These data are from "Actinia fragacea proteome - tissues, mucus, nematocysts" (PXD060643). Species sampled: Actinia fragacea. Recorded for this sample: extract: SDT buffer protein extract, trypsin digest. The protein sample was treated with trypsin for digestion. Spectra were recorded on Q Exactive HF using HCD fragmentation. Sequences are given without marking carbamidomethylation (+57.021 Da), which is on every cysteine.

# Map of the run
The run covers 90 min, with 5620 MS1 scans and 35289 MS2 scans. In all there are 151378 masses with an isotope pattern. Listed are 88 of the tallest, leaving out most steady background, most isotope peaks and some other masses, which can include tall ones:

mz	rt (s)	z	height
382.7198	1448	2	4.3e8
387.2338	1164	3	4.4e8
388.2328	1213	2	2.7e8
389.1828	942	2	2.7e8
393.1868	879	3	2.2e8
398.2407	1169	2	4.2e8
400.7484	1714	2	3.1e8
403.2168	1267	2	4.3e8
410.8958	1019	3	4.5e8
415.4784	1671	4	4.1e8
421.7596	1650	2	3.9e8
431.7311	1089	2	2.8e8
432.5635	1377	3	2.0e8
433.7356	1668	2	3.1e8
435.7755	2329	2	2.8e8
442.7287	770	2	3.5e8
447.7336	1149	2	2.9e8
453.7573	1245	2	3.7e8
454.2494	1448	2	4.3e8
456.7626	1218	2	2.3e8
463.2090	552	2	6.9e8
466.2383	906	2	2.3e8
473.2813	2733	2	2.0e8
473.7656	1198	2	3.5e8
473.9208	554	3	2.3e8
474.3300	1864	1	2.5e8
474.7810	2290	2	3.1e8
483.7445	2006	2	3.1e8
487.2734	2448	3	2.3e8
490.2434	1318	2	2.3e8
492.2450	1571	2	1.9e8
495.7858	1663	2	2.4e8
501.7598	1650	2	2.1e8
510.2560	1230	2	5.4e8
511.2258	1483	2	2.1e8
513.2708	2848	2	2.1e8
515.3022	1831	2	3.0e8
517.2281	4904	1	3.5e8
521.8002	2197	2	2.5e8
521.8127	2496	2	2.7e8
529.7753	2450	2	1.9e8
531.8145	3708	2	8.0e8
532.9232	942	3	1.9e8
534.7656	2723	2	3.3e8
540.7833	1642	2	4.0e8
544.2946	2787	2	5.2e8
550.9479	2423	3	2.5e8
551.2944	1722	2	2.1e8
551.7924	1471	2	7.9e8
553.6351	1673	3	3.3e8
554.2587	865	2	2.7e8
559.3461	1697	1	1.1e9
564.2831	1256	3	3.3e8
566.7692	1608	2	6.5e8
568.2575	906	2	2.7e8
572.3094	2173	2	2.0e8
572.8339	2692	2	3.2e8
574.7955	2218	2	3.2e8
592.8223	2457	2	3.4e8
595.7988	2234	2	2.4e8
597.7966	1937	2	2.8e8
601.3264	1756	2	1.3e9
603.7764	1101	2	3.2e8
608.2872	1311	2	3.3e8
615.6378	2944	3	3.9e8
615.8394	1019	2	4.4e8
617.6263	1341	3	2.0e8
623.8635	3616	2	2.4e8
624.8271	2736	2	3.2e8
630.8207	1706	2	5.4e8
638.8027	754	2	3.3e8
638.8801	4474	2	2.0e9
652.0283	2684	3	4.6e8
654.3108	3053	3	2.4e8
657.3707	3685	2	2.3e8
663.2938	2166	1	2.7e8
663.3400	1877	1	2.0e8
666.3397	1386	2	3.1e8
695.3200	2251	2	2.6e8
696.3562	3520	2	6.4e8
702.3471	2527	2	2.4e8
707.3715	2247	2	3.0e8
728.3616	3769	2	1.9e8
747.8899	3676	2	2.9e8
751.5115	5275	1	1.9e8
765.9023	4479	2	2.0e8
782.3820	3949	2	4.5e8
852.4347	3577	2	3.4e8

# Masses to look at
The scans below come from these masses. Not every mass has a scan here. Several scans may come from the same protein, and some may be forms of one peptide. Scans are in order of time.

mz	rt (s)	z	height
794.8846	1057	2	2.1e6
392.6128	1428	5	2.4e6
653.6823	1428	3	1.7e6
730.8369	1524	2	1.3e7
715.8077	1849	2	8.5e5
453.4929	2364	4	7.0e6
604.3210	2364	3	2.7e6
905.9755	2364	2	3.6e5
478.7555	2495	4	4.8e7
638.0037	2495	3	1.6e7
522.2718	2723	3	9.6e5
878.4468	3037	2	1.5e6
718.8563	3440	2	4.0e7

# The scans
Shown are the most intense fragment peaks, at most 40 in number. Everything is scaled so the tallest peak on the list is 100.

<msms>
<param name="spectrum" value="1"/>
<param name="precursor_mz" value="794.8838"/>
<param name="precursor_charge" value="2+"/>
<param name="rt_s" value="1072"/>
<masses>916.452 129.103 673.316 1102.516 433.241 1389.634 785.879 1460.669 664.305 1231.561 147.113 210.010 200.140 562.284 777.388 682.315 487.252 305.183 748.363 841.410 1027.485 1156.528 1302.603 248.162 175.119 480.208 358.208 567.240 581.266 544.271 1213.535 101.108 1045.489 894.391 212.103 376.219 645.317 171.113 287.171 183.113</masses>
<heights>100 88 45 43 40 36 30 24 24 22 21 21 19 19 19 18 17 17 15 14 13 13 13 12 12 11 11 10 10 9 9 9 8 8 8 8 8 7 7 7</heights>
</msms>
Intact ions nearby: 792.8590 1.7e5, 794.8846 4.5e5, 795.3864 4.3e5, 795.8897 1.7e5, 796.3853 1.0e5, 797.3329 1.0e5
Assignment: KASAEGEPAWEGAGTK
Est. probability: 99%
Not ruled out: n/a
Protein: Gelsolin-like protein 1 isoform X1 (LOC116300252, A0A6P8IE70, Actinia tenebrosa)
Peak labels: a1 (101.108), y1-H2O (129.103), y1 (147.113), b2-NH3 (183.113), b2 (200.140), y2 (248.162), b3 (287.171), y3 (305.183), b4 (358.208), y4 (376.219), y5 (433.241), b5 (487.252), b6 (544.271), y6 (562.284), a7 (645.317), b7 (673.316), y7 (748.363), prec-H2O++ (785.879), b9 (841.410), y9 (916.452), b10 (1027.485), y10 (1045.489), y11 (1102.516), b11 (1156.528), y12 (1231.561), y13 (1302.603), y14 (1389.634), y15 (1460.669)

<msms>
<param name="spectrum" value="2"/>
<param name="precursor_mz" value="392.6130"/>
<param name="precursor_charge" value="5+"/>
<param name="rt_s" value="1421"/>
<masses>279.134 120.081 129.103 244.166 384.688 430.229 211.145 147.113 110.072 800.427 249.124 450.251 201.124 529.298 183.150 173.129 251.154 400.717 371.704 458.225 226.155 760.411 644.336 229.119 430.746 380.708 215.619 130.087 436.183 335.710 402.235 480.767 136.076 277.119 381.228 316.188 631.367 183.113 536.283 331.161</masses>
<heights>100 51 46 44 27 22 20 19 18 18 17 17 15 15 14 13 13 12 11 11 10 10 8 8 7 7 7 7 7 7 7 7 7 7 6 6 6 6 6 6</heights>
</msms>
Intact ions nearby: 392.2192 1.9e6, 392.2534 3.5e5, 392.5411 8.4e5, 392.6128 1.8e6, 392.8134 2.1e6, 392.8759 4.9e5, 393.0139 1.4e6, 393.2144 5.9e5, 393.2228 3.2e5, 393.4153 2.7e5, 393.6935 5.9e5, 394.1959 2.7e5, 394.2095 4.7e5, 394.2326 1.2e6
Assignment: VKSDVLDNQTVEHLHPK
Est. probability: 99%
Not ruled out: n/a
Protein: Gelsolin-like protein 1 isoform X1 (LOC116300252, A0A6P8IE70, Actinia tenebrosa)
Peak labels: imm H (110.072), y1-H2O (129.103), y1-NH3 (130.087), y1 (147.113), b2-NH3 (211.145), b4++ (215.619), y2-H2O (226.155), y2 (244.166), y5++ (316.188), internal KSD (331.161), y6-H2O++ (371.704), y6++ (380.708), y3 (381.228), a4 (402.235), b4 (430.229), internal QTVE (458.225), y8++ (480.767), b5 (529.298), y9-NH3++ (536.283), y5 (631.367), y6 (760.411)

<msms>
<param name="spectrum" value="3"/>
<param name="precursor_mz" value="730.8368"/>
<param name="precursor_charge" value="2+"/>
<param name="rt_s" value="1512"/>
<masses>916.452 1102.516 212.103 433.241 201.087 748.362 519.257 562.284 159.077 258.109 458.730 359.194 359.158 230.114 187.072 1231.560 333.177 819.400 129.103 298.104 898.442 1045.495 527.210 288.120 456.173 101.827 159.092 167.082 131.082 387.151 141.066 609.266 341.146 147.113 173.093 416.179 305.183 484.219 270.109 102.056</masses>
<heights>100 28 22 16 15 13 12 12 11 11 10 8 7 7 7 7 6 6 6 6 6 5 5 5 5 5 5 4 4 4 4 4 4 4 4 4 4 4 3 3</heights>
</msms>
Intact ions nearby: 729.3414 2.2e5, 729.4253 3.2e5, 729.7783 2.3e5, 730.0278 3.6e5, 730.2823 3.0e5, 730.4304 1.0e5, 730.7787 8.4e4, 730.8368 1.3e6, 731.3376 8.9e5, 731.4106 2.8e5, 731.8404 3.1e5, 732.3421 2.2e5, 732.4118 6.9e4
Compared with scan 1, this peptide measures about 128.09 Da lighter. Shared peaks include scan 1's y3, y5, y6, y7, y9, y10, y11 and y12. Shifted by that mass: scan 1's b3 to 159.077 (b2 here), b4 to 230.114 (b3 here), b5 to 359.158 (b4 here), b6 to 416.179 (b5 here).
Assignment: ASAEGEPAWEGAGTK
Est. probability: 99%
Not ruled out: n/a
Protein: Gelsolin-like protein 1 isoform X1 (LOC116300252, A0A6P8IE70, Actinia tenebrosa)
Peak labels: imm E (102.056), y1-H2O (129.103), a2 (131.082), b2-H2O (141.066), y1 (147.113), b2 (159.077), imm W (159.092), internal AE-CO (173.093), internal EG (187.072), internal AE (201.087), b3-H2O (212.103), b3 (230.114), internal AEG (258.109), internal SAE-H2O (270.109), internal SAE (288.120), y3 (305.183), b4-H2O (341.146), b4 (359.158), y4-NH3 (359.194), internal AEGE (387.151), b5 (416.179), y5 (433.241), y9++ (458.730), internal EPAW (484.219), b6-H2O (527.210), y6 (562.284), y7 (748.362), y8 (819.400), y9-H2O (898.442), y9 (916.452), y10 (1045.495), y11 (1102.516), y12 (1231.560)

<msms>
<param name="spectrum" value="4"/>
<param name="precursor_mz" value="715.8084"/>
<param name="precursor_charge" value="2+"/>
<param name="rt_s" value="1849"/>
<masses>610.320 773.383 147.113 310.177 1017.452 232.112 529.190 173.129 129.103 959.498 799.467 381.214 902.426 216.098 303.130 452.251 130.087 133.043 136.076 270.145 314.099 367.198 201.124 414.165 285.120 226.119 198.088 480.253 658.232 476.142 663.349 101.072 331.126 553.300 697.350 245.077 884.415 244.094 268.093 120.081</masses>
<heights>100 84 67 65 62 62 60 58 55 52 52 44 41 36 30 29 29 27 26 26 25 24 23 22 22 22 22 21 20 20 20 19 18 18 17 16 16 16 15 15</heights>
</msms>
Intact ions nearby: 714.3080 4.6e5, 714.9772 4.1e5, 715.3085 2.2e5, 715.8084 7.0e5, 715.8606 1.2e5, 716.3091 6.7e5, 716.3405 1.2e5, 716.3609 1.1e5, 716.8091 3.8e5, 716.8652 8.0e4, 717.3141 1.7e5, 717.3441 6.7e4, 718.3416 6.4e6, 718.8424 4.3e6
Assignment: (pyro)-QSSQDEYGTAAYK
Est. probability: 99%
Not ruled out: n/a
Protein: Gelsolin-like protein 1 isoform X1 (LOC116300252, A0A6P8IE70, Actinia tenebrosa)
Peak labels: imm Q (101.072), y1-H2O (129.103), y1-NH3 (130.087), imm Y (136.076), y1 (147.113), internal SQ-H2O (198.088), internal SQ (216.098), internal QD (244.094), internal DE (245.077), b3-H2O (268.093), internal SSQ-H2O (285.120), internal SSQ (303.130), y2 (310.177), internal SQD (331.126), y3 (381.214), b4 (414.165), y4 (452.251), b5 (529.190), y5 (553.300), y6 (610.320), b6 (658.232), y7 (773.383), y8-H2O (884.415), y8 (902.426), y9 (1017.452)

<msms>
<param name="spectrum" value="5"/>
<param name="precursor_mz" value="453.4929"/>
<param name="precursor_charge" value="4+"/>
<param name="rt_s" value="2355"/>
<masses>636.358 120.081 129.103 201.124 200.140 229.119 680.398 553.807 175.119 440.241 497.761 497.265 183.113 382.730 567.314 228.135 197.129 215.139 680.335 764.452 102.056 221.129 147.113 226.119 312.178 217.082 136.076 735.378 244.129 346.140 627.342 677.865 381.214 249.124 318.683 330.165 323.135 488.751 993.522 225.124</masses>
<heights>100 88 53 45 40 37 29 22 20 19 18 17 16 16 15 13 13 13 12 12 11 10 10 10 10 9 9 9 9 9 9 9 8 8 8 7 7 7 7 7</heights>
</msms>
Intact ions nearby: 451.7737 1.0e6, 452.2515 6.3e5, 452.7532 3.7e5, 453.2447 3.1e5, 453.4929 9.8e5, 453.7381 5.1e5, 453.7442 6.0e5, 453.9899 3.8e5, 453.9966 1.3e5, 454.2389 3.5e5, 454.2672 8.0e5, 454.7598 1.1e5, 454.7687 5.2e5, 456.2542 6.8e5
Assignment: VELDTFLNDKPVQHR
Est. probability: 99%
Not ruled out: n/a
Protein: Gelsolin-like protein 1 isoform X1 (LOC116300252, A0A6P8IE70, Actinia tenebrosa)
Peak labels: imm E (102.056), imm F (120.081), y1 (175.119), internal PV (197.129), internal LN-CO (200.140), a2 (201.124), internal DT (217.082), internal TF-CO (221.129), internal LN (228.135), b2 (229.119), internal DK (244.129), internal TF (249.124), y2 (312.178), y5++ (318.683), internal LDT (330.165), y6++ (382.730), y3 (440.241), y8-NH3++ (488.751), y8++ (497.265), y9++ (553.807), y10++ (627.342), y5 (636.358), y11++ (677.865), y12++ (735.378), y6 (764.452), y8 (993.522)

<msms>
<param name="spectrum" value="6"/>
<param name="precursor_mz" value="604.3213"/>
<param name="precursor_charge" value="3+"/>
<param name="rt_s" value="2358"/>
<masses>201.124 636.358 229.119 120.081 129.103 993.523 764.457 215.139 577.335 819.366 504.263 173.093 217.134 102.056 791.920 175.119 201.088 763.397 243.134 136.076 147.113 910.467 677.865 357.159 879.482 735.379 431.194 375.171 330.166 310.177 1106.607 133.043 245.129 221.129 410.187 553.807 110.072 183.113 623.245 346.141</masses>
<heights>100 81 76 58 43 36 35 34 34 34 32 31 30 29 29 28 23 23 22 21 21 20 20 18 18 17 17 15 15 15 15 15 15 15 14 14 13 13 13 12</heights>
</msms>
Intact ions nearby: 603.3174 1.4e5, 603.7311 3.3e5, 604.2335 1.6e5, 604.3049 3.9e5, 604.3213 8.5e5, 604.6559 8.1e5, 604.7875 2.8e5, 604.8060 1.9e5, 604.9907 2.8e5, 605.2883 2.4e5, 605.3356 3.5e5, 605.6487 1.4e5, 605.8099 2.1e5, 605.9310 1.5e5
Same neutral mass as scan 5, at another charge and at about the same time. Shared peaks include scan 5's b2, y1, y5, y6, y8, y9++, y11++ and y12++.
Assignment: VELDTFLNDKPVQHR
Est. probability: 99%
Not ruled out: n/a
Protein: Gelsolin-like protein 1 isoform X1 (LOC116300252, A0A6P8IE70, Actinia tenebrosa)
Peak labels: imm E (102.056), imm H (110.072), imm F (120.081), y1 (175.119), a2 (201.124), internal EL-CO (215.139), b2 (229.119), internal EL (243.134), internal LDT (330.166), y9++ (553.807), y5 (636.358), y11++ (677.865), y12++ (735.379), y6 (764.457), y13++ (791.920), y7 (879.482), y8 (993.523), y9 (1106.607)

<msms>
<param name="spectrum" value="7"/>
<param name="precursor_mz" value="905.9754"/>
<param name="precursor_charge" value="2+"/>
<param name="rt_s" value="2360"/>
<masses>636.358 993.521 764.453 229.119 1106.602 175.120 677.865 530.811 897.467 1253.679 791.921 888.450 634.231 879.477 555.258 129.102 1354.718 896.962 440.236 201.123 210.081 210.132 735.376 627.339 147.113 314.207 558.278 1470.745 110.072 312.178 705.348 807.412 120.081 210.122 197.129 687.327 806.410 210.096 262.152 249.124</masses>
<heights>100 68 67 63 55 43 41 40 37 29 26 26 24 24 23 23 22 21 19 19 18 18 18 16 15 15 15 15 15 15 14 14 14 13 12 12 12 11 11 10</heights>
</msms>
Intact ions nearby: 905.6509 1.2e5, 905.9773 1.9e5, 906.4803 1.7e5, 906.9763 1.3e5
The same neutral mass as scan 6, in a different charge state and at about the same time. Recurring here: that scan's y5, y6, y7, y8, y9, y11++, y12++ and y13++.
Assignment: VELDTFLNDKPVQHR
Est. probability: 99%
Not ruled out: n/a
Protein: Gelsolin-like protein 1 isoform X1 (LOC116300252, A0A6P8IE70, Actinia tenebrosa)
Peak labels: imm H (110.072), imm F (120.081), y1 (175.120), internal PV (197.129), a2 (201.123), b2 (229.119), internal TF (249.124), y2 (312.178), a3 (314.207), y3 (440.236), b5 (558.278), y10++ (627.339), y5 (636.358), y11++ (677.865), b6-H2O (687.327), b6 (705.348), y12++ (735.376), y6 (764.453), y13++ (791.921), y7 (879.477), prec-H2O++ (896.962), prec-NH3++ (897.467), y8 (993.521), y9 (1106.602), y10 (1253.679), y11 (1354.718)

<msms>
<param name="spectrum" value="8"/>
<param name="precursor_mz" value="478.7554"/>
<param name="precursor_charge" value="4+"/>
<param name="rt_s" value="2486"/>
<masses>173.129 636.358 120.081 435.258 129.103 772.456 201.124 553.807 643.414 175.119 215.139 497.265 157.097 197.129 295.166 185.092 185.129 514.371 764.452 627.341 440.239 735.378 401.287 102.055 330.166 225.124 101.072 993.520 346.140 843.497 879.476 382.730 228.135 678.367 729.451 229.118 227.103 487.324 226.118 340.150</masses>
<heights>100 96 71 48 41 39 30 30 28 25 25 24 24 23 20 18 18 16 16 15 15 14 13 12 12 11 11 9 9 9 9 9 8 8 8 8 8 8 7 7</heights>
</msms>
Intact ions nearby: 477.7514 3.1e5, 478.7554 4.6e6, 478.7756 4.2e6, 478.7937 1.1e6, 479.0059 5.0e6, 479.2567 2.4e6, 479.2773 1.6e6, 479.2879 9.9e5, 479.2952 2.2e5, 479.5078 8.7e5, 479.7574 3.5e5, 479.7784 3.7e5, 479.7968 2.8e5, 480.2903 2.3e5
Against scan 5, the neutral mass is about 101.05 Da heavier. The peaks in common include that scan's y5, y6, y6++, y8, y8++, y9++, y10++ and y12++. Shifted by that mass: scan 5's b2 to 330.166 (b3 here).
Assignment: TVELDTFLNDKPVQHR
Est. probability: 99%
Not ruled out: n/a
Protein: Gelsolin-like protein 1 isoform X1 (LOC116300252, A0A6P8IE70, Actinia tenebrosa)
Peak labels: imm Q (101.072), imm E (102.055), imm F (120.081), a2 (173.129), y1 (175.119), internal PV (197.129), b2 (201.124), internal LN (228.135), internal VE (229.118), b3 (330.166), y6++ (382.730), y3 (440.239), y8++ (497.265), y9++ (553.807), y10++ (627.341), y5 (636.358), y12++ (735.378), y6 (764.452), y7 (879.476), y8 (993.520)

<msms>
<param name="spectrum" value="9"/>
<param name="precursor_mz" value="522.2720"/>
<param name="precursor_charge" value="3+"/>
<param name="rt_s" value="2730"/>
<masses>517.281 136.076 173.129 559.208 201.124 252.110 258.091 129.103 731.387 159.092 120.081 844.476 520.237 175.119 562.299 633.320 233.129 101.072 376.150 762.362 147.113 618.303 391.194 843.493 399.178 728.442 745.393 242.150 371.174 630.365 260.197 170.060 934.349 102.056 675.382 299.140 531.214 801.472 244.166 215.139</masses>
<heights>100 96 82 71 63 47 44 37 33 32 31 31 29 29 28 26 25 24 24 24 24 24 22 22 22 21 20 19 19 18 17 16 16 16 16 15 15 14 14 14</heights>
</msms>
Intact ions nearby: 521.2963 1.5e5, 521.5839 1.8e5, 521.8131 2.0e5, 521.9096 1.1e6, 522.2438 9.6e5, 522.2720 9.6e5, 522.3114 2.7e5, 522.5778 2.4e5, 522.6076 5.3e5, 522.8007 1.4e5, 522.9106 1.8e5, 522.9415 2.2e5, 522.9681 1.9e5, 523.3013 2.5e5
Assignment: KAQSFIQELESER
Est. probability: 99%
Not ruled out: n/a
Protein: Gelsolin-like protein 1 isoform X1 (LOC116300252, A0A6P8IE70, Actinia tenebrosa)
Peak labels: imm Q (101.072), imm E (102.056), imm F (120.081), y1 (175.119), y4-NH3++ (252.110), y3 (391.194), y4 (520.237), b5 (562.299), y5 (633.320), b6 (675.382), y6 (762.362)

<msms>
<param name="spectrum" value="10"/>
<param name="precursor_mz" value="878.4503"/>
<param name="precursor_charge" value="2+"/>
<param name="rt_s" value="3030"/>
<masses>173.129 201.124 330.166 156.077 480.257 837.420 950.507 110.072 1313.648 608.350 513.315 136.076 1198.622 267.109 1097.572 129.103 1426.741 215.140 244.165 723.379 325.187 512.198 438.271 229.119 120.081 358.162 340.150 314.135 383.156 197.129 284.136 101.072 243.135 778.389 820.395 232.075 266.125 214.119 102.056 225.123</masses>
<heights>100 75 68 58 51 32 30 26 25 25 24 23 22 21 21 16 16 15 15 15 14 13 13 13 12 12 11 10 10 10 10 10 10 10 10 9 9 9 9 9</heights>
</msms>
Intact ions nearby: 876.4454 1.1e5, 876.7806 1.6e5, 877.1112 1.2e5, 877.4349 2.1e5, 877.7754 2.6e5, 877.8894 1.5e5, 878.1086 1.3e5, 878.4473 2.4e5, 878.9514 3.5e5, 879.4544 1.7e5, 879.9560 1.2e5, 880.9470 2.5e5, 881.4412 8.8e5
Against scan 8, the neutral mass is about 156.11 Da lighter. Recurring here: that scan's b2 and b3. Shifted by that mass: scan 8's y3 to 284.136 (y2 here), y5 to 480.257 (y4 here), y6 to 608.350 (y5 here), y7 to 723.379 (y6 here), y8 to 837.420 (y7 here).
Assignment: TVELDTFLNDKPVQH
Est. probability: 99%
Not ruled out: n/a
Protein: Gelsolin-like protein 1 isoform X1 (LOC116300252, A0A6P8IE70, Actinia tenebrosa)
Peak labels: imm Q (101.072), imm E (102.056), imm H (110.072), imm F (120.081), y1 (156.077), a2 (173.129), internal PV (197.129), b2 (201.124), internal EL-CO (215.140), internal EL-H2O (225.123), internal VE (229.119), internal EL (243.135), y2-H2O (266.125), y2-NH3 (267.109), y2 (284.136), internal PVQ (325.187), b3 (330.166), internal ELD-H2O (340.150), internal ELD (358.162), y4 (480.257), y5 (608.350), y6 (723.379), y13++ (778.389), y7-NH3 (820.395), y7 (837.420), y8 (950.507), y9 (1097.572), y10 (1198.622), y11 (1313.648), y12 (1426.741)

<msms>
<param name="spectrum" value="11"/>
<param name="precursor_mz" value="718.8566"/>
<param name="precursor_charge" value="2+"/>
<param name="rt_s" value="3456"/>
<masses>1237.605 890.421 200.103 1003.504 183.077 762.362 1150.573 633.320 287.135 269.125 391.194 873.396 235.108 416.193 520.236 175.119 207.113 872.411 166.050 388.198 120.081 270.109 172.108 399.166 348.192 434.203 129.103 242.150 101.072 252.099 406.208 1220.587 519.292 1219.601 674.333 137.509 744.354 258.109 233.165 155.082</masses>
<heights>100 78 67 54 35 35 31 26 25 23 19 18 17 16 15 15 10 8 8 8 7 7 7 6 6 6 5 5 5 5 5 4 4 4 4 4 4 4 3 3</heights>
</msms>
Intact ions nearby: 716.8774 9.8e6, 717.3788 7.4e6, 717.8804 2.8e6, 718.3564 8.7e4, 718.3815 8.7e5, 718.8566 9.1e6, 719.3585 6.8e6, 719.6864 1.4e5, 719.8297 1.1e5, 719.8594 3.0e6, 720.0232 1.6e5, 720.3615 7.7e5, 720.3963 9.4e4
Against scan 9, this peptide measures about 128.10 Da lighter. Shared peaks include scan 9's y1, y3, y4, y5 and y6. Moved by the same mass: scan 9's b5 to 434.203 (b4 here).
Assignment: AQSFIQELESER
Est. probability: 99%
Not ruled out: n/a
Protein: Gelsolin-like protein 1 isoform X1 (LOC116300252, A0A6P8IE70, Actinia tenebrosa)
Peak labels: imm Q (101.072), imm F (120.081), a2 (172.108), y1 (175.119), b2-NH3 (183.077), b2 (200.103), internal SF-CO (207.113), internal SF (235.108), internal IQ (242.150), internal QE (258.109), b3-H2O (269.125), b3-NH3 (270.109), b3 (287.135), internal SFI (348.192), y3 (391.194), a4 (406.208), b4-H2O (416.193), b4 (434.203), y4 (520.236), y5 (633.320), y11-H2O++ (674.333), y6-H2O (744.354), y6 (762.362), y7-H2O (872.411), y7-NH3 (873.396), y7 (890.421), y8 (1003.504), y9 (1150.573), y10-H2O (1219.601), y10-NH3 (1220.587), y10 (1237.605)

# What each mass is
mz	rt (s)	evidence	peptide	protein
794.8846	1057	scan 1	KASAEGEPAWEGAGTK	Gelsolin-like protein 1 isoform X1 (A0A6P8IE70)
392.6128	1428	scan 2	VKSDVLDNQTVEHLHPK	Gelsolin-like protein 1 isoform X1 (A0A6P8IE70)
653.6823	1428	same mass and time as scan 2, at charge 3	VKSDVLDNQTVEHLHPK	Gelsolin-like protein 1 isoform X1 (A0A6P8IE70)
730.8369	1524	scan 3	ASAEGEPAWEGAGTK	Gelsolin-like protein 1 isoform X1 (A0A6P8IE70)
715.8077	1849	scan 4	(pyro)-QSSQDEYGTAAYK	Gelsolin-like protein 1 isoform X1 (A0A6P8IE70)
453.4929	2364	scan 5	VELDTFLNDKPVQHR	Gelsolin-like protein 1 isoform X1 (A0A6P8IE70)
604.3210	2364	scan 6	VELDTFLNDKPVQHR	Gelsolin-like protein 1 isoform X1 (A0A6P8IE70)
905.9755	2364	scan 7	VELDTFLNDKPVQHR	Gelsolin-like protein 1 isoform X1 (A0A6P8IE70)
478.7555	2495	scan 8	TVELDTFLNDKPVQHR	Gelsolin-like protein 1 isoform X1 (A0A6P8IE70)
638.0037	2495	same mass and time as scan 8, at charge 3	TVELDTFLNDKPVQHR	Gelsolin-like protein 1 isoform X1 (A0A6P8IE70)
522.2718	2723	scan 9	KAQSFIQELESER	Gelsolin-like protein 1 isoform X1 (A0A6P8IE70)
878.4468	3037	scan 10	TVELDTFLNDKPVQH	Gelsolin-like protein 1 isoform X1 (A0A6P8IE70)
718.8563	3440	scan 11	AQSFIQELESER	Gelsolin-like protein 1 isoform X1 (A0A6P8IE70)

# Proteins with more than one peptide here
- Scans 1, 2, 3, 4, 5, 6, 7, 8, 9, 10 and 11: 9 peptides of Gelsolin-like protein 1 isoform X1 (LOC116300252, A0A6P8IE70, Actinia tenebrosa). These scans cover residues 30-45, 101-129, 220-232 and 236-252 of its 369 residues.